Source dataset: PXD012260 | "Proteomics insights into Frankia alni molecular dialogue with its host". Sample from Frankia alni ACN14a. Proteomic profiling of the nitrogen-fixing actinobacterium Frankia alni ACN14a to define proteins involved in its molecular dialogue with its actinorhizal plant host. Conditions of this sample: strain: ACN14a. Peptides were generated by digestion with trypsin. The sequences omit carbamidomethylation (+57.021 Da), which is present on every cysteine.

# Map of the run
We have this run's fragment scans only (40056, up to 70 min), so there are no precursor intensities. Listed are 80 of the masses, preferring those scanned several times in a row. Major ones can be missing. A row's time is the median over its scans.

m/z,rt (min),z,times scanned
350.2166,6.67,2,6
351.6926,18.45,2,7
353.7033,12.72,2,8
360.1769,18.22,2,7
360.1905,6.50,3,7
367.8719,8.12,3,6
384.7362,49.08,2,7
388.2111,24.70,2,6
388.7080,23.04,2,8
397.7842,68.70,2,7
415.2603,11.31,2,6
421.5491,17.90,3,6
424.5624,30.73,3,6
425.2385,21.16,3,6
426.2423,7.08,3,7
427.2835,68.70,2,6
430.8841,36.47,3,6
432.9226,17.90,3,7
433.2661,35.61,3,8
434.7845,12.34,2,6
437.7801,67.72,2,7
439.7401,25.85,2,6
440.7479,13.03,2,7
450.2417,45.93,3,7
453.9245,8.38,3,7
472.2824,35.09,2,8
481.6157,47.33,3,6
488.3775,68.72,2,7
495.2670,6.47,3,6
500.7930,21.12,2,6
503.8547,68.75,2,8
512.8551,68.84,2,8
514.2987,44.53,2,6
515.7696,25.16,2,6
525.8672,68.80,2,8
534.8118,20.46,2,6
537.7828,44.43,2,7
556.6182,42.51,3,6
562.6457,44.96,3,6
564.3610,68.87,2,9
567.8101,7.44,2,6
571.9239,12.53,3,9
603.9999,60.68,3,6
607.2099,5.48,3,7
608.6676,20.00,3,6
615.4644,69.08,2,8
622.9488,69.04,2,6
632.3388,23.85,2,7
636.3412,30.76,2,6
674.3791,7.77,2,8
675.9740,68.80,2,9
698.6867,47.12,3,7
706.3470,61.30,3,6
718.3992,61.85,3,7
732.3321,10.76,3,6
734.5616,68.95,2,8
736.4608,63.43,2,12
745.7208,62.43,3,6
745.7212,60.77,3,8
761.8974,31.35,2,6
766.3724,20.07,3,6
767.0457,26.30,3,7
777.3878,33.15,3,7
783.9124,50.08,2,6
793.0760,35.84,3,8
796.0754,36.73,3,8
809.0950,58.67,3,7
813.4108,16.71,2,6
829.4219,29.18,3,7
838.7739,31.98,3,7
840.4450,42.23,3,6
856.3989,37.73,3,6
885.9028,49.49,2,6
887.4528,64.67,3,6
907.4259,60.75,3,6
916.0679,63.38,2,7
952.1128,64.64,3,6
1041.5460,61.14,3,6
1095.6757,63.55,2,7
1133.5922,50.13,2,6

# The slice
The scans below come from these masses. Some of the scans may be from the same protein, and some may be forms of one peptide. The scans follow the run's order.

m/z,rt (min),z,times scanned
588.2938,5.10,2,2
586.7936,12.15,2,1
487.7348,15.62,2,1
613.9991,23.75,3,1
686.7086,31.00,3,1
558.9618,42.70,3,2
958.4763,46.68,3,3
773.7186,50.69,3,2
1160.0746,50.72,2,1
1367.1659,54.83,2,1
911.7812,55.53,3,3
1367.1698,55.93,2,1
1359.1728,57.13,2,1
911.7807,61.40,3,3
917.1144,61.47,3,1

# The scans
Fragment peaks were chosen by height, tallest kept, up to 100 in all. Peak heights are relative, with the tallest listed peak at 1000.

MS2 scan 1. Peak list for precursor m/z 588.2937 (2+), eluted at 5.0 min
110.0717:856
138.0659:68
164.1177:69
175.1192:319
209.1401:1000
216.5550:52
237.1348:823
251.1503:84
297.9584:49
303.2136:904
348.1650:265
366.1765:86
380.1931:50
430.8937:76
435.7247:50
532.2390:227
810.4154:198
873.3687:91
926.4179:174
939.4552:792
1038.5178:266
Assignments:
- y1 +R, 175.1192
- y2 +K, 303.2136
- y6, 810.4154
- y7 +E, 939.4552
- y8 +V, 1038.5178
- b2 +HV, 237.1348
- b3 +E, 366.1765
- b7, 873.3687
- b3-H2O, 348.1650
- a2, 209.1401
- imm. H, 110.0717
Ranked matches:
1. HVEYQTDKR (confidence 0.99)
From: Elongation factor Tu (tuf, Q0RRS3)

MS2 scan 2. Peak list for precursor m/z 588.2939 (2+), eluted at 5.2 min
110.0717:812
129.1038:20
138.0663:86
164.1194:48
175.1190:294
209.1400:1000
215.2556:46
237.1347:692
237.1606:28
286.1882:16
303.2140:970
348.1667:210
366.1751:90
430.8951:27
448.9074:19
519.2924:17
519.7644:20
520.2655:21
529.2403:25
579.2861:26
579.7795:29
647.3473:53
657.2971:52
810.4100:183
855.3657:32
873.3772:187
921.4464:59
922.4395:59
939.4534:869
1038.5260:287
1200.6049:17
Same precursor as scan 1 and at about the same time. The peaks in common include that scan's b2, b3, b7, y1, y2, y6, y7 and y8.
Assignments:
- y1 +R, 175.1190
- y2 +K, 303.2140
- y4 +TD, 519.2924
- y5 +Q, 647.3473
- y6 +Y, 810.4100
- y7 +E, 939.4534
- y8 +V, 1038.5260
- y8++, 519.7644
- b2 +HV, 237.1347
- b3 +E, 366.1751
- b4 +Y, 529.2403
- b5 +Q, 657.2971
- b7 +TD, 873.3772
- y2-NH3, 286.1882
- y7-H2O, 921.4464
- b3-H2O, 348.1667
- b7-H2O, 855.3657
- a2, 209.1400
- precursor-H2O++, 579.2861
- precursor-NH3++, 579.7795
- imm. H, 110.0717
- y8++ iso1, 520.2655
Ranked matches:
1. HVEYQTDKR (confidence 0.99)
From: Elongation factor Tu (tuf, Q0RRS3)

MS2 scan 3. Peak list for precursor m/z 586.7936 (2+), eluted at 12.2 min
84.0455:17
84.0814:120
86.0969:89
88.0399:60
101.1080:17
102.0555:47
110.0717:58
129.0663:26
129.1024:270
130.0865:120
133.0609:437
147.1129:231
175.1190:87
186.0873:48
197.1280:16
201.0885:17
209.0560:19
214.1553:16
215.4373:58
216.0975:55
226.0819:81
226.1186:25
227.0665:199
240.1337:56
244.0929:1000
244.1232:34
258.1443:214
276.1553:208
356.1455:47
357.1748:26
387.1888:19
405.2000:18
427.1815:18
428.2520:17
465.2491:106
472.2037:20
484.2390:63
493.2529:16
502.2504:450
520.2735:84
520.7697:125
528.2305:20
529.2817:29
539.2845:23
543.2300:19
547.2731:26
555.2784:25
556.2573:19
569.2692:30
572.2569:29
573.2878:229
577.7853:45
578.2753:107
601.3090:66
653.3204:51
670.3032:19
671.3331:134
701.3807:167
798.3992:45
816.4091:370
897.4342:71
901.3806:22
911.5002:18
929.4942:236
Assignments:
- y1 +K, 147.1129
- y2 +E, 276.1553
- y3 +E, 405.2000
- y4 +P, 502.2504
- y5 +A, 573.2878
- y6 +K, 701.3807
- y7 +D, 816.4091
- y8 +I, 929.4942
- y8++, 465.2491
- y9++ +Q, 529.2817
- b2 +DQ, 244.0929
- b3 +I, 357.1748
- b4 +D, 472.2037
- b6 +KA, 671.3331
- b8 +PE, 897.4342
- y1-H2O, 129.1024
- y1-NH3, 130.0865
- y2-H2O, 258.1443
- y3-H2O, 387.1888
- y4-H2O, 484.2390
- y5-H2O, 555.2784
- y5-NH3, 556.2573
- y7-H2O, 798.3992
- y9-H2O++, 520.2735
- y9-NH3++, 520.7697
- b2-H2O, 226.0819
- b2-NH3, 227.0665
- b6-H2O, 653.3204
- a1, 88.0399
- a2, 216.0975
- precursor-H2O++, 577.7853
- precursor-NH3++, 578.2753
- int. PEE, 356.1455
- int. APEE, 427.1815
- int. IDKA, 428.2520
- imm. E-H2O, 84.0455
- imm. K-NH3, 84.0814
- imm. L/I, 86.0969
- imm. K, 101.1080
- imm. E, 102.0555
Ranked matches:
1. DQIDKAPEEK (confidence 0.99)
From: Elongation factor Tu (tuf, Q0RRS3)

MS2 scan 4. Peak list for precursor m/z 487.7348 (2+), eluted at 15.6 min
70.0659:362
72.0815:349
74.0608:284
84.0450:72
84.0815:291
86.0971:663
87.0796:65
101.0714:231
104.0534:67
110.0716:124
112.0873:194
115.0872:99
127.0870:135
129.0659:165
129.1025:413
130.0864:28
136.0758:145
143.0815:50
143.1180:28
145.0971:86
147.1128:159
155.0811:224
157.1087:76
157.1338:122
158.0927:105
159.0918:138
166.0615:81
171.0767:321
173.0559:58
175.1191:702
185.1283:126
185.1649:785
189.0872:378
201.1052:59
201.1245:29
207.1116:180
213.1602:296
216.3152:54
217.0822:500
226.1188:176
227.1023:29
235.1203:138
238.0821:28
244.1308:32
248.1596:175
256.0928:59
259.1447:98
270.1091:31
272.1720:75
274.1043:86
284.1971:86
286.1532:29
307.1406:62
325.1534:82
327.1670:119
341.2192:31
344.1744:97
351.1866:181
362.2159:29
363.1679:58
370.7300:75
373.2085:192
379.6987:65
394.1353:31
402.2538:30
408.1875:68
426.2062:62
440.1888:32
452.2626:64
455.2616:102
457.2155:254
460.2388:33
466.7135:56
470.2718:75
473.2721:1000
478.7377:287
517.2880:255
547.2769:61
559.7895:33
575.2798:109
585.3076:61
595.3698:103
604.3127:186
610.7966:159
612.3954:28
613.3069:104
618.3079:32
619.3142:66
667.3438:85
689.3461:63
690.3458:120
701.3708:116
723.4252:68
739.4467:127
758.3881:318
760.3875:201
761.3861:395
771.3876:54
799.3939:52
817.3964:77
Assignments:
- y1 +K, 147.1128
- y2 +T, 248.1596
- y4 +PQ, 473.2721
- y5 +M, 604.3127
- y6 +P, 701.3708
- y6++, 351.1866
- y7 +G, 758.3881
- y7++, 379.6987
- b2 +TD, 217.0822
- b3 +G, 274.1043
- y1-H2O, 129.1025
- y1-NH3, 130.0864
- y4-H2O, 455.2616
- b3-H2O, 256.0928
- a1, 74.0608
- a2, 189.0872
- int. DGP, 270.1091
- int. PQT, 327.1670
- imm. P, 70.0659
- imm. Q-NH3, 84.0450
- imm. K-NH3, 84.0815
- imm. Q, 101.0714
- imm. M, 104.0534
Ranked matches:
1. TDGPMPQTK (confidence 0.99)
From: Elongation factor Tu (tuf, Q0RRS3)

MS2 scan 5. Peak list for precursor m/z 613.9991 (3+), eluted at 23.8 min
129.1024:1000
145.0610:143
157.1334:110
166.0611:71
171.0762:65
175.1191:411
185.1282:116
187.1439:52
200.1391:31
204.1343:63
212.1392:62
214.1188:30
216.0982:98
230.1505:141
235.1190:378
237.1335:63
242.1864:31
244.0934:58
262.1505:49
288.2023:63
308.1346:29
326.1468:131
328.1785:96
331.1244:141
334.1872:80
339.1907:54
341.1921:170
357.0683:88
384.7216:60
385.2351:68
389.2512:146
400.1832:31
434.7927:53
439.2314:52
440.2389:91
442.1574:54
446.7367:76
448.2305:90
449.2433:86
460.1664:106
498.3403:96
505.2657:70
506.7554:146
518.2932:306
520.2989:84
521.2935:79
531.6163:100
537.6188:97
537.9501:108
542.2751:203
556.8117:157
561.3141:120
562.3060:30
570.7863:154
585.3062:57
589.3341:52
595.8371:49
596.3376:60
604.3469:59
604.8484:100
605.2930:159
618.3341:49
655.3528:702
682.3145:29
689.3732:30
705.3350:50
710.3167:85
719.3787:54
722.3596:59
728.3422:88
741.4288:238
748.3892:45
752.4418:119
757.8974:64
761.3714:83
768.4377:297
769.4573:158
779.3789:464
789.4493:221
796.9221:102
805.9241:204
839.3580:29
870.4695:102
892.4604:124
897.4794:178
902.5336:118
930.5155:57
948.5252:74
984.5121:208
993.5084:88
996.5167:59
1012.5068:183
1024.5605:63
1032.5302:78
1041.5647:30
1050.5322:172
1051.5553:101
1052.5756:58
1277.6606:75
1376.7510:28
Assignments:
- y2 +GK, 204.1343
- y3 +H, 341.1921
- y6 +H[Oxidation]ID, 722.3596
- y7 +G, 779.3789
- y8 +I, 892.4604
- y8++, 446.7367
- y9 +T, 993.5084
- y10 +G, 1050.5322
- y12 +NI, 1277.6606
- y14+++ +HV, 505.2657
- y15++ +P, 805.9241
- y15+++, 537.6188
- b2 +TK, 230.1505
- b6++, 339.1907
- b9 +IGT, 948.5252
- y1-H2O, 129.1024
- y6-NH3, 705.3350
- y7-H2O, 761.3714
- y10-H2O, 1032.5302
- y14-H2O++, 748.3892
- y15-H2O++, 796.9221
- b2-H2O, 212.1392
- b9-H2O, 930.5155
- y15+++ iso1, 537.9501
Ranked matches:
1. TKPHVNIGTIGH[Oxidation]IDHGK (confidence 0.50)
2. TKPHVNIGTIGHIDH[Oxidation]GK (confidence 0.05)
3. anything else (confidence 0.45)
The doubt is over which residue is modified.
From: Elongation factor Tu (tuf, Q0RRS3), if the peptide is right

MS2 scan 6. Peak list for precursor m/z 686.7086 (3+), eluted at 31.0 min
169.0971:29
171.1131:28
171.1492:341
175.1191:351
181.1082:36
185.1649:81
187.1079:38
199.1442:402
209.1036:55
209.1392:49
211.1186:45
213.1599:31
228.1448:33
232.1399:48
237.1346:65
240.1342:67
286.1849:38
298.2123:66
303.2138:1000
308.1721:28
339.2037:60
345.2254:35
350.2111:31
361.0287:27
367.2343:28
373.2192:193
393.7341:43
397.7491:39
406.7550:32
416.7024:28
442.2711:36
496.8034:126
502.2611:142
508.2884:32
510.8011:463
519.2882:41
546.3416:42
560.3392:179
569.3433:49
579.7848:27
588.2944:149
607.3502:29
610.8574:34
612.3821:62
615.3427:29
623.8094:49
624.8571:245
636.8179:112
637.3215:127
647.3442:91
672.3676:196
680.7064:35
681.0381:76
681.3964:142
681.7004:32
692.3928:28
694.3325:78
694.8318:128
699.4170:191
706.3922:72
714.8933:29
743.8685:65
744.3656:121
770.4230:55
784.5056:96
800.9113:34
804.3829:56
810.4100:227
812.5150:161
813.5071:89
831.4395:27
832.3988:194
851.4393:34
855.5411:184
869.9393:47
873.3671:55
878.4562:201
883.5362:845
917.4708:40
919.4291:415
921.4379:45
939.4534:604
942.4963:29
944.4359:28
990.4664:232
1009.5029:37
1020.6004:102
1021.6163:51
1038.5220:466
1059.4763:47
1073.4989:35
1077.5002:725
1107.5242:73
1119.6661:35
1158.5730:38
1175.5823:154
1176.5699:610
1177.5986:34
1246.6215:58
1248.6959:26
Against scan 2, this peptide measures about 882.53 Da heavier. Shared peaks include that scan's y1, y2, y4, y5, y6, y7 and y8. Shifted by that mass: scan 2's b2 to 1119.6661 (b11 here), b3 to 1248.6959 (b12 here).
Assignments:
- y1 +R, 175.1191
- y2 +K, 303.2138
- y4 +TD, 519.2882
- y5 +Q, 647.3442
- y6 +Y, 810.4100
- y7 +E, 939.4534
- y8 +V, 1038.5220
- y9 +H, 1175.5823
- y9++, 588.2944
- y10 +A, 1246.6215
- y10++, 623.8094
- b2 +AR, 228.1448
- b6, 612.3821
- b7 +S, 699.4170
- b7++, 350.2111
- b8++ +I, 406.7550
- b9 +A, 883.5362
- b9++, 442.2711
- b10 +H, 1020.6004
- b10++, 510.8011
- b11 +V, 1119.6661
- b11++, 560.3392
- b12 +E, 1248.6959
- b12++, 624.8571
- b13++ +Y, 706.3922
- b14++ +Q, 770.4230
- b16++ +TD, 878.4562
- b17++ +K, 942.4963
- y2-NH3, 286.1849
- y4-NH3, 502.2611
- y7-H2O, 921.4379
- y9-NH3++, 579.7848
- b2-NH3, 211.1186
- b7-H2O, 681.3964
- b8-H2O++, 397.7491
- b16-NH3++, 869.9393
- a9, 855.5411
- precursor-H2O+++, 680.7064
- precursor-NH3+++, 681.0381
- int. GI, 171.1131
- int. AH-CO, 181.1082
- int. AH, 209.1036
- int. HV-CO, 209.1392
- int. HV, 237.1346
- int. AHV, 308.1721
Ranked matches:
1. ARGITISIAHVEYQTDKR (confidence 0.99)
From: Elongation factor Tu (tuf, Q0RRS3)

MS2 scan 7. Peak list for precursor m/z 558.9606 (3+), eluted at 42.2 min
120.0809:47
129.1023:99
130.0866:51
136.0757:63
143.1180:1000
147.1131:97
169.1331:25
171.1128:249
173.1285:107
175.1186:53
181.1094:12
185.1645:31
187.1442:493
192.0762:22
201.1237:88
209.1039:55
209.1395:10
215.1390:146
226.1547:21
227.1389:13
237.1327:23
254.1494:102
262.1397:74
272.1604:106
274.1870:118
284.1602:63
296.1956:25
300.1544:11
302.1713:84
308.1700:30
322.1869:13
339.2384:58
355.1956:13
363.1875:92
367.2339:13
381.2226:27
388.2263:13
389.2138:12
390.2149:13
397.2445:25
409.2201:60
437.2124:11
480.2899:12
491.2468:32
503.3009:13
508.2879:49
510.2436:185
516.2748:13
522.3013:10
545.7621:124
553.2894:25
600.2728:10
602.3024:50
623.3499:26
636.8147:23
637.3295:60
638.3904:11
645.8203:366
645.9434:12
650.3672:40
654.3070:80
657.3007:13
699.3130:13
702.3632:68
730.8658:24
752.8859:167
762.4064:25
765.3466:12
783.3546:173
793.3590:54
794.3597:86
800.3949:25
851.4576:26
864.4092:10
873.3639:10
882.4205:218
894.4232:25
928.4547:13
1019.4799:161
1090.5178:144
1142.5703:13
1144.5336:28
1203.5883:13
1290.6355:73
Assignments:
- y1 +K, 147.1131
- y2 +D, 262.1397
- y3 +T, 363.1875
- y4 +Q, 491.2468
- y5 +Y, 654.3070
- y6 +E, 783.3546
- y7 +V, 882.4205
- y8 +H, 1019.4799
- y8++, 510.2436
- y9 +A, 1090.5178
- y9++, 545.7621
- y10++ +I, 602.3024
- y11 +S, 1290.6355
- y11++, 645.8203
- y12++ +I, 702.3632
- y13++ +T, 752.8859
- b2 +GI, 171.1128
- b3 +T, 272.1604
- y1-H2O, 129.1023
- y1-NH3, 130.0866
- y6-H2O, 765.3466
- y7-H2O, 864.4092
- y11-H2O++, 636.8147
- b3-H2O, 254.1494
- b4-H2O, 367.2339
- b7-H2O, 638.3904
- b8-H2O++, 388.2263
- a2, 143.1180
- precursor-NH3+++, 553.2894
- int. IS-CO, 173.1285
- int. AH-CO, 181.1094
- int. IT-CO, 187.1442
- int. IS, 201.1237
- int. AH, 209.1039
- int. HV-CO, 209.1395
- int. IT, 215.1390
- int. HV, 237.1327
- int. TIS-H2O, 284.1602
- int. TIS, 302.1713
- int. AHV, 308.1700
- int. IAH, 322.1869
- int. SIAH, 409.2201
- int. AHVE, 437.2124
- imm. Y, 136.0757
Ranked matches:
1. GITISIAHVEYQTDK (confidence 0.99)
From: Elongation factor Tu (tuf, Q0RRS3)

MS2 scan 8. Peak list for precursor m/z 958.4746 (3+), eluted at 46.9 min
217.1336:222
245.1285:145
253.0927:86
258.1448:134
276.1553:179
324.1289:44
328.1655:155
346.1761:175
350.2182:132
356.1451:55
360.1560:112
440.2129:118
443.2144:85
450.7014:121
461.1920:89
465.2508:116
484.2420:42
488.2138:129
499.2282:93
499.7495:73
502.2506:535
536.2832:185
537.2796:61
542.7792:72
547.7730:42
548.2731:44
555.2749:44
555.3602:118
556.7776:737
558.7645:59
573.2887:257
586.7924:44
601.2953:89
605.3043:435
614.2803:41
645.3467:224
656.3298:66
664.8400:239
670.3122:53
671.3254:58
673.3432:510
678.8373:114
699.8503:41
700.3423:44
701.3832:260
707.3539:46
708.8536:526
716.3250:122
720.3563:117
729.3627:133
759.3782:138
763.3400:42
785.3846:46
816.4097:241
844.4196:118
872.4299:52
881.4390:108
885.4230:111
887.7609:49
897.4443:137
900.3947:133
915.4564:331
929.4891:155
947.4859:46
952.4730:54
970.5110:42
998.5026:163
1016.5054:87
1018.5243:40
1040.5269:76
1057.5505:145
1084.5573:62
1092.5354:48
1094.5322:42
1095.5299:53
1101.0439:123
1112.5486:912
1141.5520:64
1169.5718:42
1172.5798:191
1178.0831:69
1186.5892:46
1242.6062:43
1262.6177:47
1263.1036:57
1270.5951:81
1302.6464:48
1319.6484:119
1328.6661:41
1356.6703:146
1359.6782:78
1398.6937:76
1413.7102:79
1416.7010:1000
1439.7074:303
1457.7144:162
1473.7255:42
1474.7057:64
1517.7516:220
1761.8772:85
Compared with scan 3, this peptide measures about 1700.83 Da heavier. The peaks in common include that scan's y2, y4, y5, y6, y7 and y8.
Assignments:
- y2 +EK, 276.1553
- y4 +PE, 502.2506
- y5 +A, 573.2887
- y6 +K, 701.3832
- y7 +D, 816.4097
- y8 +I, 929.4891
- y9 +Q, 1057.5505
- y10 +D, 1172.5798
- y10++, 586.7924
- y11 +F, 1319.6484
- y12 +P, 1416.7010
- y12++, 708.8536
- y13 +T, 1517.7516
- y13++, 759.3782
- y15 +PF, 1761.8772
- y15++, 881.4390
- y19++, 1101.0439
- y20++ +H, 1169.5718
- y23+++ +HDA, 887.7609
- b3 +VLH, 350.2182
- b4 +D, 465.2508
- b5 +A, 536.2832
- b6 +H, 673.3432
- b8 +PD, 885.4230
- b8++, 443.2144
- b9 +L, 998.5026
- b10 +N, 1112.5486
- b10++, 556.7776
- b11++ +P, 605.3043
- b12 +F, 1356.6703
- b12++, 678.8373
- b13 +T, 1457.7144
- b13++, 729.3627
- b21++, 1186.5892
- y2-H2O, 258.1448
- y4-H2O, 484.2420
- y5-H2O, 555.2749
- y9-NH3, 1040.5269
- y12-H2O, 1398.6937
- y12-H2O++, 699.8503
- y12-NH3++, 700.3423
- y15-H2O++, 872.4299
- y19-NH3++, 1092.5354
- b6-H2O++, 328.1655
- b10-H2O, 1094.5322
- b10-NH3, 1095.5299
- b10-H2O++, 547.7730
- b13-H2O, 1439.7074
- b13-H2O++, 720.3563
- b21-NH3++, 1178.0831
- a6, 645.3467
- a9, 970.5110
- a10, 1084.5573
- precursor-H2O+++, 952.4730
- int. PF-CO, 217.1336
- int. PF, 245.1285
- int. HD, 253.0927
- int. HDA, 324.1289
- int. PFT, 346.1761
- int. PEE, 356.1451
- int. PFD, 360.1560
- int. PDLN, 440.2129
- int. HDAH, 461.1920
- int. PFDQ, 488.2138
- int. PFDQI, 601.2953
- int. PFDQID, 716.3250
- b10-H2O++ iso1, 548.2731
Ranked matches:
1. VLHDAHPDLNPFTPFDQIDKAPEEK (confidence 0.99)
From: Elongation factor Tu (tuf, Q0RRS3)

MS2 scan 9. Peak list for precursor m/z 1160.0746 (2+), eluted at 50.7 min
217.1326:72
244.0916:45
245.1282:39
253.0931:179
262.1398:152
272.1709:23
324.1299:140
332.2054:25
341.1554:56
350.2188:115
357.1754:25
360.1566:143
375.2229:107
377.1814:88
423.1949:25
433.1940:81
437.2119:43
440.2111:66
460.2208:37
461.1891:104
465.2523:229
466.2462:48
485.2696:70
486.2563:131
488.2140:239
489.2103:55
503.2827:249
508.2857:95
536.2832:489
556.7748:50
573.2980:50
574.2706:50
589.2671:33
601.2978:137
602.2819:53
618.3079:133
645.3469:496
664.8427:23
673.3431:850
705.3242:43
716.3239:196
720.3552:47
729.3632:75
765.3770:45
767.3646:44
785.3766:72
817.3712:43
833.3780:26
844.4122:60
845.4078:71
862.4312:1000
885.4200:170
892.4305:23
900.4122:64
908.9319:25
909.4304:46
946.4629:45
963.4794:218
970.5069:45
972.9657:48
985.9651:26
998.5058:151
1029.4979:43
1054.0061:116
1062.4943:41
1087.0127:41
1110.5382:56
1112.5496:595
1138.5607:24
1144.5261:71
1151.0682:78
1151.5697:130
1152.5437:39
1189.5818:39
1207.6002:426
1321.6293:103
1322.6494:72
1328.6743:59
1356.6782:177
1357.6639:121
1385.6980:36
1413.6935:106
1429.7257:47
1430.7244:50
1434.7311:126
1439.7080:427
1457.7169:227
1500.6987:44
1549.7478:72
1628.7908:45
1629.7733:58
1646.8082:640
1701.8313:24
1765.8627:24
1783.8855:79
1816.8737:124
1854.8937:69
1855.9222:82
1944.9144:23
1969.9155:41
Against scan 8, the neutral mass is about 554.27 Da lighter. The peaks in common include that scan's b6, b8, b9, b10, b10++, b12, b13 and b13++. Moved by the same mass: scan 8's y7 to 262.1398 (y2 here), y8 to 375.2229 (y3 here), y9 to 503.2827 (y4 here), y10 to 618.3079 (y5 here), y11 to 765.3770 (y6 here).
Assignments:
- y2 +DK, 262.1398
- y3 +I, 375.2229
- y4 +Q, 503.2827
- y5 +D, 618.3079
- y6 +F, 765.3770
- y7 +P, 862.4312
- y8 +T, 963.4794
- y9 +F, 1110.5382
- y10 +P, 1207.6002
- y11 +N, 1321.6293
- y12 +L, 1434.7311
- y13 +D, 1549.7478
- y14 +P, 1646.8082
- y15 +H, 1783.8855
- y15++, 892.4305
- y16 +A, 1854.8937
- y17 +D, 1969.9155
- y18++ +H, 1054.0061
- b3 +VLH, 350.2188
- b4 +D, 465.2523
- b5 +A, 536.2832
- b6 +H, 673.3431
- b8 +PD, 885.4200
- b9 +L, 998.5058
- b10 +N, 1112.5496
- b10++, 556.7748
- b12 +PF, 1356.6782
- b13 +T, 1457.7169
- b13++, 729.3632
- b15 +PF, 1701.8313
- b16 +D, 1816.8737
- b16++, 908.9319
- b17 +Q, 1944.9144
- b17++, 972.9657
- b18++ +I, 1029.4979
- b19++ +D, 1087.0127
- y4-H2O, 485.2696
- y4-NH3, 486.2563
- y7-H2O, 844.4122
- y7-NH3, 845.4078
- y8-NH3, 946.4629
- y10-H2O, 1189.5818
- y14-H2O, 1628.7908
- y14-NH3, 1629.7733
- y15-H2O, 1765.8627
- b3-H2O, 332.2054
- b13-H2O, 1439.7080
- b13-H2O++, 720.3552
- b16-NH3++, 900.4122
- a5, 508.2857
- a6, 645.3469
- a9, 970.5069
- a12, 1328.6743
- a13, 1429.7257
- precursor-H2O++, 1151.0682
- precursor-NH3++, 1151.5697
- int. PF-CO, 217.1326
- int. DQ, 244.0916
- int. PF, 245.1282
- int. HD, 253.0931
- int. HDA, 324.1299
- int. DQI, 357.1754
- int. PFD, 360.1566
- int. LHDA, 437.2119
- int. PDLN, 440.2111
- int. NPFT, 460.2208
- int. HDAH, 461.1891
- int. PFDQ, 488.2140
- int. PFDQI, 601.2978
- int. PFTPFD, 705.3242
- int. PFDQID, 716.3239
- b16++ iso1, 909.4304
- a13 iso1, 1430.7244
Ranked matches:
1. VLHDAHPDLNPFTPFDQIDK (confidence 0.99)
From: Elongation factor Tu (tuf, Q0RRS3)

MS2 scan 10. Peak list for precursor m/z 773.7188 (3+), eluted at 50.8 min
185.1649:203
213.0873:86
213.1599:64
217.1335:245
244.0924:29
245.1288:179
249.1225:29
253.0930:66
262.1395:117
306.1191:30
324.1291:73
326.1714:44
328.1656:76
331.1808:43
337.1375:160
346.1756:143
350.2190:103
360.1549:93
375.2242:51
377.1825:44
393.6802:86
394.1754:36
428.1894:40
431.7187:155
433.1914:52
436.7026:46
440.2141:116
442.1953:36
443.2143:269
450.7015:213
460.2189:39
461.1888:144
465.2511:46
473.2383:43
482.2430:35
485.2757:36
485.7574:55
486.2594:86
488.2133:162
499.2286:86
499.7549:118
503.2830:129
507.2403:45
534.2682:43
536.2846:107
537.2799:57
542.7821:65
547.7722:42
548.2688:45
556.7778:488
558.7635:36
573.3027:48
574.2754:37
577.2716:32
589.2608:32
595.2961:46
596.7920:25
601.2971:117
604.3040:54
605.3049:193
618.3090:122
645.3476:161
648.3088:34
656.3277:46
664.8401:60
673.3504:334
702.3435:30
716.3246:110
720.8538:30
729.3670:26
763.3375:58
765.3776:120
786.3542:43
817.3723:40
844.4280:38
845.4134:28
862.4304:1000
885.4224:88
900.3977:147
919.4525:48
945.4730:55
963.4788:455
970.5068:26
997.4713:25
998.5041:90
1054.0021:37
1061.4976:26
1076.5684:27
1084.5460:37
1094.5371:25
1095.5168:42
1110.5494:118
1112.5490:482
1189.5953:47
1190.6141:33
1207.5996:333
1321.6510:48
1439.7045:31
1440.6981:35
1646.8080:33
The same neutral mass as scan 9, in a different charge state and at about the same time. The peaks in common include that scan's y6, y7, y8, y9, y10, y11, y14 and y18++.
Assignments:
- y2 +DK, 262.1395
- y3 +I, 375.2242
- y4 +Q, 503.2830
- y5 +D, 618.3090
- y6 +F, 765.3776
- y7 +P, 862.4304
- y7++, 431.7187
- y8 +T, 963.4788
- y8++, 482.2430
- y9 +F, 1110.5494
- y10 +P, 1207.5996
- y10++, 604.3040
- y11 +N, 1321.6510
- y14 +PDL, 1646.8080
- y18++, 1054.0021
- b2 +VL, 213.1599
- b3 +H, 350.2190
- b4 +D, 465.2511
- b5 +A, 536.2846
- b8 +HPD, 885.4224
- b8++, 443.2143
- b9 +L, 998.5041
- b9++, 499.7549
- b10 +N, 1112.5490
- b10++, 556.7778
- b11++ +P, 605.3049
- b13++ +FT, 729.3670
- y4-H2O, 485.2757
- y4-NH3, 486.2594
- y7-H2O, 844.4280
- y8-H2O, 945.4730
- y8-H2O++, 473.2383
- y10-H2O, 1189.5953
- y10-H2O++, 595.2961
- b6-H2O++, 328.1656
- b10-H2O, 1094.5371
- b10-NH3, 1095.5168
- b10-H2O++, 547.7722
- b10-NH3++, 548.2688
- b11-NH3++, 596.7920
- b13-H2O, 1439.7045
- b13-NH3, 1440.6981
- b13-NH3++, 720.8538
- a2, 185.1649
- a9, 970.5068
- int. PD, 213.0873
- int. PF-CO, 217.1335
- int. DQ, 244.0924
- int. PF, 245.1288
- int. FT, 249.1225
- int. HD, 253.0930
- int. HDA, 324.1291
- int. PDL, 326.1714
- int. PFT, 346.1756
- int. PFD, 360.1549
- int. PDLN, 440.2141
- int. NPFT, 460.2189
- int. HDAH, 461.1888
- int. PFDQ, 488.2133
- int. PFDQI, 601.2971
- int. PFDQID, 716.3246
Ranked matches:
1. VLHDAHPDLNPFTPFDQIDK (confidence 0.99)
From: Elongation factor Tu (tuf, Q0RRS3)

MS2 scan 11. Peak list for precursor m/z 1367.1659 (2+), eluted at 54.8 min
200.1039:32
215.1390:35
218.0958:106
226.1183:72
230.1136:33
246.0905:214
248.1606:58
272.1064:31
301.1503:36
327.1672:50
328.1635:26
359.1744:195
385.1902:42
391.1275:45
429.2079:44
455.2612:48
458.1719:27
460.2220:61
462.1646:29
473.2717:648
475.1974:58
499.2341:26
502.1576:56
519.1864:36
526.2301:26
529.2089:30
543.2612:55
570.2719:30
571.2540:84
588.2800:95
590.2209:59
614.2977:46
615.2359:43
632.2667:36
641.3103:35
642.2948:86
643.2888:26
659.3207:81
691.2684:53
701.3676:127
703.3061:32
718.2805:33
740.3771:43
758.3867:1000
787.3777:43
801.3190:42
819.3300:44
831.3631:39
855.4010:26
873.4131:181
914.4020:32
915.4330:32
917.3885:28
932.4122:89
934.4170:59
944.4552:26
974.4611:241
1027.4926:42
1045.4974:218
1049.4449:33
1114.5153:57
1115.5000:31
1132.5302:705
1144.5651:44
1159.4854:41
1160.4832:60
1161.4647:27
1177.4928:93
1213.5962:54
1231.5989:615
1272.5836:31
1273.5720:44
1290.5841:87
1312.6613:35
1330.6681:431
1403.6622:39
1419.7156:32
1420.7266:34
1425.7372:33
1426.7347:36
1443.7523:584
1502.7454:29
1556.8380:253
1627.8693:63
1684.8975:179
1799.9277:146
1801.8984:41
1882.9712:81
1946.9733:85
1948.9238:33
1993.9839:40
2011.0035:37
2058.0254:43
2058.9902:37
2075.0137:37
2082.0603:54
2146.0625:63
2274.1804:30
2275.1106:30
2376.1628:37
Compared with scan 4, the neutral mass is about 1758.86 Da heavier. Shared peaks include that scan's y2, y4, y6 and y7.
Assignments:
- y2 +TK, 248.1606
- y4 +PQ, 473.2717
- y6 +PM, 701.3676
- y7 +G, 758.3867
- y8 +D, 873.4131
- y9 +T, 974.4611
- y10 +A, 1045.4974
- y11 +S, 1132.5302
- y12 +V, 1231.5989
- y13 +V, 1330.6681
- y14 +L, 1443.7523
- y15 +I, 1556.8380
- y16 +A, 1627.8693
- y17 +G, 1684.8975
- y18 +D, 1799.9277
- y19 +M[Oxidation], 1946.9733
- y20 +Q, 2075.0137
- y21 +A, 2146.0625
- b2 +NM, 246.0905
- b3 +I, 359.1744
- b4 +T, 460.2220
- b6 +GA, 588.2800
- b7 +A, 659.3207
- b8 +Q, 787.3777
- b9 +M[Oxidation], 934.4170
- b10 +D, 1049.4449
- b12 +GA, 1177.4928
- b13 +I, 1290.5841
- b14 +L, 1403.6622
- b15 +V, 1502.7454
- y4-H2O, 455.2612
- y7-H2O, 740.3771
- y8-H2O, 855.4010
- y10-H2O, 1027.4926
- y11-H2O, 1114.5153
- y11-NH3, 1115.5000
- y12-H2O, 1213.5962
- y13-H2O, 1312.6613
- y14-H2O, 1425.7372
- y14-NH3, 1426.7347
- y21-CH4SO, 2082.0603
- b5-H2O, 499.2341
- b6-H2O, 570.2719
- b6-NH3, 571.2540
- b7-H2O, 641.3103
- b7-NH3, 642.2948
- b9-NH3, 917.3885
- b12-H2O, 1159.4854
- b13-H2O, 1272.5836
- a2, 218.0958
- int. AQ, 200.1039
- int. IT, 215.1390
- int. PQ, 226.1183
- int. QT, 230.1136
- int. TGAA, 301.1503
- int. PQT, 327.1672
- int. GAAQ, 328.1635
- int. QM[Oxidation]D, 391.1275
- int. AQM[Oxidation]D, 462.1646
Ranked matches:
1. NMITGAAQM[Oxidation]DGAILVVSATDGPMPQTK (confidence 0.99)
From: Elongation factor Tu (tuf, Q0RRS3)

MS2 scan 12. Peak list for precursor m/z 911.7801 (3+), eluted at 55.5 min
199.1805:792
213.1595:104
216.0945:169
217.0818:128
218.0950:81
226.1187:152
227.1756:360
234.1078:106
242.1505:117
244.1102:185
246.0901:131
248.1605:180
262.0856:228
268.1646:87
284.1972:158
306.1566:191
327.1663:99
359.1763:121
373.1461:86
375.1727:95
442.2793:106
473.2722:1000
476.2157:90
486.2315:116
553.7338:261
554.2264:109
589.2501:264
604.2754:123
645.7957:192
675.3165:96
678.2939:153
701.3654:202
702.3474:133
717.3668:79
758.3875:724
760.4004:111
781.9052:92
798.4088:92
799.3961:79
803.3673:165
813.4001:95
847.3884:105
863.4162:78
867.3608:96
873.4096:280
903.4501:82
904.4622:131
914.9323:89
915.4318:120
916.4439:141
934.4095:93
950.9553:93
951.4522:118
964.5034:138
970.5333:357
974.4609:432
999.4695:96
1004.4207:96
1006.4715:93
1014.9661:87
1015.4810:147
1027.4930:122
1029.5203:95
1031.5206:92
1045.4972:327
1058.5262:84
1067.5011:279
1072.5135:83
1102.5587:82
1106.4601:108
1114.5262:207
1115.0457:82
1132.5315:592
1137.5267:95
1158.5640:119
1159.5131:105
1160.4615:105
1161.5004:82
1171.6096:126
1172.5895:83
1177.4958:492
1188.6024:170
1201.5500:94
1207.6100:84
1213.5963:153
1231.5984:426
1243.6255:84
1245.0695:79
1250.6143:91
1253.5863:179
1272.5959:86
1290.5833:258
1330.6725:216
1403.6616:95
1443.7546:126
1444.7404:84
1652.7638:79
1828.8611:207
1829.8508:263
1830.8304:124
Same neutral mass as scan 11, at another charge. A modification may sit on another residue here, which would move the fragments between the two sites. The peaks in common include that scan's y7, y8, y9, y10, y11, y12, y13 and y14.
Assignments:
- y2 +TK, 248.1605
- y4 +PQ, 473.2722
- y6 +PM, 701.3654
- y7 +G, 758.3875
- y8 +D, 873.4096
- y9 +T, 974.4609
- y10 +A, 1045.4972
- y11 +S, 1132.5315
- y12 +V, 1231.5984
- y13 +V, 1330.6725
- y14 +L, 1443.7546
- b2 +NM[Oxidation], 262.0856
- b3 +I, 375.1727
- b4 +T, 476.2157
- b6 +GA, 604.2754
- b7 +A, 675.3165
- b8 +Q, 803.3673
- b9 +M, 934.4095
- b11 +DG, 1106.4601
- b12 +A, 1177.4958
- b13 +I, 1290.5833
- b14 +L, 1403.6616
- y10-H2O, 1027.4930
- y11-H2O, 1114.5262
- y12-H2O, 1213.5963
- b12-NH3, 1160.4615
- int. IL-CO, 199.1805
- int. LV, 213.1595
- int. TD, 217.0818
- int. PQ, 226.1187
- int. IL, 227.1756
- int. GAI, 242.1505
- int. PQT, 327.1663
Ranked matches:
1. NM[Oxidation]ITGAAQMDGAILVVSATDGPMPQTK (confidence 0.99)
From: Elongation factor Tu (tuf, Q0RRS3)

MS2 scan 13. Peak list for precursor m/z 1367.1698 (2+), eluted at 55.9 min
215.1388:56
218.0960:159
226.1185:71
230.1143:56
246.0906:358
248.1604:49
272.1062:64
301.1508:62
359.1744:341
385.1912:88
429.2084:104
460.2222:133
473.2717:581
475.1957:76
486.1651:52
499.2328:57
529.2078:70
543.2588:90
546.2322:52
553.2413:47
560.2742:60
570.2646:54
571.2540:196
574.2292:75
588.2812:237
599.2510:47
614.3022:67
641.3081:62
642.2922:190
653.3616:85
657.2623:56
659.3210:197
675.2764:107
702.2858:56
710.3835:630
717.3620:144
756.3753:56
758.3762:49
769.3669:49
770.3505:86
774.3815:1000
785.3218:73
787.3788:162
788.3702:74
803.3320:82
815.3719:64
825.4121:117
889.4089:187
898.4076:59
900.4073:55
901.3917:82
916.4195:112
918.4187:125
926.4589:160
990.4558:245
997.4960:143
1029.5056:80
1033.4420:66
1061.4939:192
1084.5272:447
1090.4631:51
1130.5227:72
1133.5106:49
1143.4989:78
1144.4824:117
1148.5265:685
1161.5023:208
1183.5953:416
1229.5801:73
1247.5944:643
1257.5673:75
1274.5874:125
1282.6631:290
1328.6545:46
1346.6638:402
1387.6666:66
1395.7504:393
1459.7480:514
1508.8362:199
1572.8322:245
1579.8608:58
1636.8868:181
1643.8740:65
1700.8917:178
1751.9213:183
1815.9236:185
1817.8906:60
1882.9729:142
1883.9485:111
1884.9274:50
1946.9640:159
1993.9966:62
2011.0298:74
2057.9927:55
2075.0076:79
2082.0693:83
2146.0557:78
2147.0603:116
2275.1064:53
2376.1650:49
The same precursor as scan 11. A modification may sit on another residue here, which would move the fragments between the two sites. The peaks in common include scan 11's b6, b7, b8, y2, y4, y19, y20 and y21.
Assignments:
- y2 +TK, 248.1604
- y4 +PQ, 473.2717
- y6 +PM[Oxidation], 717.3620
- y7 +G, 774.3815
- y8 +D, 889.4089
- y9 +T, 990.4558
- y10 +A, 1061.4939
- y11 +S, 1148.5265
- y12 +V, 1247.5944
- y13 +V, 1346.6638
- y14 +L, 1459.7480
- y15 +I, 1572.8322
- y16 +A, 1643.8740
- y17 +G, 1700.8917
- y18 +D, 1815.9236
- y19 +M, 1946.9640
- y20 +Q, 2075.0076
- y21 +A, 2146.0557
- b2 +NM, 246.0906
- b3 +I, 359.1744
- b4 +T, 460.2222
- b6 +GA, 588.2812
- b7 +A, 659.3210
- b8 +Q, 787.3788
- b9 +M, 918.4187
- b10 +D, 1033.4420
- b11 +G, 1090.4631
- b12 +A, 1161.5023
- b13 +I, 1274.5874
- b14 +L, 1387.6666
- y6-CH4SO, 653.3616
- y7-CH4SO, 710.3835
- y7-H2O, 756.3753
- y8-CH4SO, 825.4121
- y9-CH4SO, 926.4589
- y10-CH4SO, 997.4960
- y11-CH4SO, 1084.5272
- y11-H2O, 1130.5227
- y12-CH4SO, 1183.5953
- y12-H2O, 1229.5801
- y13-CH4SO, 1282.6631
- y13-H2O, 1328.6545
- y14-CH4SO, 1395.7504
- y15-CH4SO, 1508.8362
- y16-CH4SO, 1579.8608
- y17-CH4SO, 1636.8868
- y18-CH4SO, 1751.9213
- y20-CH4SO, 2011.0298
- y20-NH3, 2057.9927
- y20-NH3++, 1029.5056
- b5-H2O, 499.2328
- b6-NH3, 571.2540
- b7-H2O, 641.3081
- b7-NH3, 642.2922
- b8-H2O, 769.3669
- b8-NH3, 770.3505
- b9-H2O, 900.4073
- b9-NH3, 901.3917
- b12-H2O, 1143.4989
- b12-NH3, 1144.4824
- b13-NH3, 1257.5673
- a2, 218.0960
- a12, 1133.5106
- int. IT, 215.1388
- int. PQ, 226.1185
- int. QT, 230.1143
- int. TGAA, 301.1508
- y21 iso1, 2147.0603
Ranked matches:
1. NMITGAAQMDGAILVVSATDGPM[Oxidation]PQTK (confidence 0.99)
From: Elongation factor Tu (tuf, Q0RRS3)

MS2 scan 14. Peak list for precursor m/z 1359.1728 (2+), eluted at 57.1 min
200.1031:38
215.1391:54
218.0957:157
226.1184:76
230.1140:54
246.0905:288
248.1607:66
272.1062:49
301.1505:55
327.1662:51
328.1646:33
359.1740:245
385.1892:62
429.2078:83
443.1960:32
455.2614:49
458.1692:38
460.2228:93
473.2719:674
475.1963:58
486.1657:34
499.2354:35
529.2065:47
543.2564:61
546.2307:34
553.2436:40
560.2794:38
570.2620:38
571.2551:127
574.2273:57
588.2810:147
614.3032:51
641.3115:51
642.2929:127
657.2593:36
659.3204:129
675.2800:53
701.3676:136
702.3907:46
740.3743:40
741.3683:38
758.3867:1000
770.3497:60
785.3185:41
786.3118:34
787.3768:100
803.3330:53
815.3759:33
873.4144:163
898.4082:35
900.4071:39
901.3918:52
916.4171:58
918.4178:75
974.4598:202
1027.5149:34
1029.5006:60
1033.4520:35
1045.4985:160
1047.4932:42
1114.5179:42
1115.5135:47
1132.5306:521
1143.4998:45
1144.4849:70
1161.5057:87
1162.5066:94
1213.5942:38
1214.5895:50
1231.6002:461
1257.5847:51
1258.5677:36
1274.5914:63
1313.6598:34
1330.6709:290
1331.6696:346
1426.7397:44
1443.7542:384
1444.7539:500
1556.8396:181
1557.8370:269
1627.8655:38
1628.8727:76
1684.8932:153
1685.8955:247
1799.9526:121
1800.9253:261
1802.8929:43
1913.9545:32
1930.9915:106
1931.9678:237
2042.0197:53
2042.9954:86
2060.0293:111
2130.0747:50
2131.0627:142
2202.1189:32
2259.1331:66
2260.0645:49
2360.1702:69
Against scan 11, the neutral mass is about 15.99 Da lighter. Shared peaks include scan 11's y10, y11, y12, y13, y14, y15, y16 and y17. Moved by the same mass: that scan's b9 to 918.4178, b10 to 1033.4520, b12 to 1161.5057, b13 to 1274.5914, y21 to 2130.0747.
Assignments:
- y2 +TK, 248.1607
- y4 +PQ, 473.2719
- y6 +PM, 701.3676
- y7 +G, 758.3867
- y8 +D, 873.4144
- y9 +T, 974.4598
- y10 +A, 1045.4985
- y11 +S, 1132.5306
- y12 +V, 1231.6002
- y13 +V, 1330.6709
- y14 +L, 1443.7542
- y15 +I, 1556.8396
- y16 +A, 1627.8655
- y17 +G, 1684.8932
- y21, 2130.0747
- b2 +NM, 246.0905
- b3 +I, 359.1740
- b4 +T, 460.2228
- b6 +GA, 588.2810
- b7 +A, 659.3204
- b8 +Q, 787.3768
- b9 +M, 918.4178
- b10 +D, 1033.4520
- b12 +GA, 1161.5057
- b13 +I, 1274.5914
- y4-H2O, 455.2614
- y7-H2O, 740.3743
- y7-NH3, 741.3683
- y11-H2O, 1114.5179
- y11-NH3, 1115.5135
- y12-H2O, 1213.5942
- y14-NH3, 1426.7397
- y19-NH3, 1913.9545
- b4-NH3, 443.1960
- b5-H2O, 499.2354
- b6-NH3, 571.2551
- b7-H2O, 641.3115
- b7-NH3, 642.2929
- b8-NH3, 770.3497
- b9-H2O, 900.4071
- b9-NH3, 901.3918
- b12-H2O, 1143.4998
- b12-NH3, 1144.4849
- a2, 218.0957
- int. AQ, 200.1031
- int. IT, 215.1391
- int. PQ, 226.1184
- int. QT, 230.1140
- int. TGAA, 301.1505
- int. PQT, 327.1662
- int. GAAQ, 328.1646
- b12 iso1, 1162.5066
- y12-H2O iso1, 1214.5895
- y13 iso1, 1331.6696
- y14 iso1, 1444.7539
- y15 iso1, 1557.8370
- y17 iso1, 1685.8955
Ranked matches:
1. NMITGAAQMDGAILVVSATDGPMPQTK (confidence 0.99)
From: Elongation factor Tu (tuf, Q0RRS3)

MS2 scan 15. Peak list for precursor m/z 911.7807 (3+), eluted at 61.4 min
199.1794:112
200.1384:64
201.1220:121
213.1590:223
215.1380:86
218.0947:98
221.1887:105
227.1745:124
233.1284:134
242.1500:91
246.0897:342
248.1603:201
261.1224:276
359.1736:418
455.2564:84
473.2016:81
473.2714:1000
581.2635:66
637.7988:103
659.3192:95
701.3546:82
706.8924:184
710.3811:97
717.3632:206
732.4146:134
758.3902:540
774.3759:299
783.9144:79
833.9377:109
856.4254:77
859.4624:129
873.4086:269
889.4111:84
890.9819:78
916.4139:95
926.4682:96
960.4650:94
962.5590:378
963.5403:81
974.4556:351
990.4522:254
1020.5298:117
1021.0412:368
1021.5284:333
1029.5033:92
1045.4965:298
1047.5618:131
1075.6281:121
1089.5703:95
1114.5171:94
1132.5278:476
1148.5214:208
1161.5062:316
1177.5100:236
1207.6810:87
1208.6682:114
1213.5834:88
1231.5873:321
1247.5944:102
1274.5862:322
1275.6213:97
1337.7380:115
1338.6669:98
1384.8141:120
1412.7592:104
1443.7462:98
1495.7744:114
The same precursor as scan 12, but 6 min later. A modification may sit on another residue here, which would move the fragments between the two sites. Shared peaks include scan 12's y6, y7, y8, y9, y10, y11, y12 and y14.
Assignments:
- y2 +TK, 248.1603
- y4 +PQ, 473.2714
- y6 +PM, 701.3546
- y7 +G, 758.3902
- y8 +D, 873.4086
- y9 +T, 974.4556
- y10 +A, 1045.4965
- y11 +S, 1132.5278
- y12 +V, 1231.5873
- y14 +LV, 1443.7462
- b2 +NM, 246.0897
- b3 +I, 359.1736
- b7, 659.3192
- b12, 1177.5100
- y4-H2O, 455.2564
- y11-H2O, 1114.5171
- y12-H2O, 1213.5834
- y17-H2O++, 833.9377
- y20-NH3++, 1029.5033
- b9-H2O, 916.4139
- a2, 218.0947
- int. IL-CO, 199.1794
- int. LV, 213.1590
- int. IT, 215.1380
- int. IL, 227.1745
- int. GAI, 242.1500
Ranked matches:
1. NMITGAAQM[Oxidation]DGAILVVSATDGPMPQTK (confidence 0.98)
From: Elongation factor Tu (tuf, Q0RRS3)

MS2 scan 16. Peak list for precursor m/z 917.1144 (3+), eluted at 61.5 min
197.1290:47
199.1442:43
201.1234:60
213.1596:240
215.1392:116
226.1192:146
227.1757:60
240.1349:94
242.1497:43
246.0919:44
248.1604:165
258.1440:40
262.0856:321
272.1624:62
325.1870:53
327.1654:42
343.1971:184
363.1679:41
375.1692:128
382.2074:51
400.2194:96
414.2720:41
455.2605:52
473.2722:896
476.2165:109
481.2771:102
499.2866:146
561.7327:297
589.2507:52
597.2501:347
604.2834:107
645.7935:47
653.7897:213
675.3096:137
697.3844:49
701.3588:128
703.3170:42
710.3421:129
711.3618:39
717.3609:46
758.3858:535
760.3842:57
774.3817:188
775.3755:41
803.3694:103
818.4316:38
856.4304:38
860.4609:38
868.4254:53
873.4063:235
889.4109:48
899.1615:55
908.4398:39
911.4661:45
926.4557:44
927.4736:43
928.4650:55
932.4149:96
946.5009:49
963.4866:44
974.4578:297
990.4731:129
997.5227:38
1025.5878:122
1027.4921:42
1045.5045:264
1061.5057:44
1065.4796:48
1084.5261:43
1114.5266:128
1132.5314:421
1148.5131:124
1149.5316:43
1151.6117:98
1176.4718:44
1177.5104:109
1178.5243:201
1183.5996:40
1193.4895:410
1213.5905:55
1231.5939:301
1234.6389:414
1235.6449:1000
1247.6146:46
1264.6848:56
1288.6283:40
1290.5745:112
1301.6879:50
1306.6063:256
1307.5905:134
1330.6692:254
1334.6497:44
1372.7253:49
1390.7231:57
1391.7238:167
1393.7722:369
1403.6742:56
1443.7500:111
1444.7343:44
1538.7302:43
Against scan 13, this peptide measures about 16.00 Da heavier. Shared peaks include that scan's y2 and y4. Moved by the same mass: that scan's b2 to 262.0856, b3 to 375.1692, b4 to 476.2165, b6 to 604.2834, b7 to 675.3096.
Assignments:
- y2 +TK, 248.1604
- y4 +PQ, 473.2722
- y6 +PM, 701.3588
- y7 +G, 758.3858
- y8 +D, 873.4063
- y9 +T, 974.4578
- y10 +A, 1045.5045
- y11 +S, 1132.5314
- y12 +V, 1231.5939
- y13 +V, 1330.6692
- y14 +L, 1443.7500
- b2 +NM[Oxidation], 262.0856
- b3 +I, 375.1692
- b4 +T, 476.2165
- b6 +GA, 604.2834
- b7 +A, 675.3096
- b8 +Q, 803.3694
- b12, 1193.4895
- y4-H2O, 455.2605
- y10-H2O, 1027.4921
- y11-H2O, 1114.5266
- y12-H2O, 1213.5905
- b12-NH3, 1176.4718
- a8, 775.3755
- int. IT-H2O, 197.1290
- int. VV, 199.1442
- int. LV, 213.1596
- int. IT, 215.1392
- int. PQ, 226.1192
- int. IL, 227.1757
- int. VSA-H2O, 240.1349
- int. GAI, 242.1497
- int. VSA, 258.1440
- int. ITG, 272.1624
- int. PQT, 327.1654
- int. ITGA, 343.1971
Ranked matches:
1. NM[Oxidation]ITGAAQM[Oxidation]DGAILVVSATDGPMPQTK (confidence 0.99)
From: Elongation factor Tu (tuf, Q0RRS3)

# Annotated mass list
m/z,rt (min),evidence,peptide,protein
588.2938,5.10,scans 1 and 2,HVEYQTDKR,tuf
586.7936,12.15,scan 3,DQIDKAPEEK,tuf
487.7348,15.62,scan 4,TDGPMPQTK,tuf
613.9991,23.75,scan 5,TKPHVNIGTIGH[Oxidation]IDHGK (uncertain),"tuf, if the peptide is right"
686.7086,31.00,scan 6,ARGITISIAHVEYQTDKR,tuf
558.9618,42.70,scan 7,GITISIAHVEYQTDK,tuf
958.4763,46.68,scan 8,VLHDAHPDLNPFTPFDQIDKAPEEK,tuf
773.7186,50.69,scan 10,VLHDAHPDLNPFTPFDQIDK,tuf
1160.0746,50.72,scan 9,VLHDAHPDLNPFTPFDQIDK,tuf
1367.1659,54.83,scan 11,NMITGAAQM[Oxidation]DGAILVVSATDGPMPQTK,tuf
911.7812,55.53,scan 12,NM[Oxidation]ITGAAQMDGAILVVSATDGPMPQTK,tuf
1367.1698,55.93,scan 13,NMITGAAQMDGAILVVSATDGPM[Oxidation]PQTK,tuf
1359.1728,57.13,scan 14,NMITGAAQMDGAILVVSATDGPMPQTK,tuf
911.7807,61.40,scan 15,NMITGAAQM[Oxidation]DGAILVVSATDGPMPQTK,tuf
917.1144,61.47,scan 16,NM[Oxidation]ITGAAQM[Oxidation]DGAILVVSATDGPMPQTK,tuf

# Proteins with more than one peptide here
- Scans 1, 2, 3, 4, 6, 7, 8, 9, 10, 11, 12, 13, 14, 15 and 16: 8 peptides of Elongation factor Tu (tuf, Q0RRS3). These scans cover residues 35-77 and 93-119 of its 397 residues. Scan 5 may belong here too.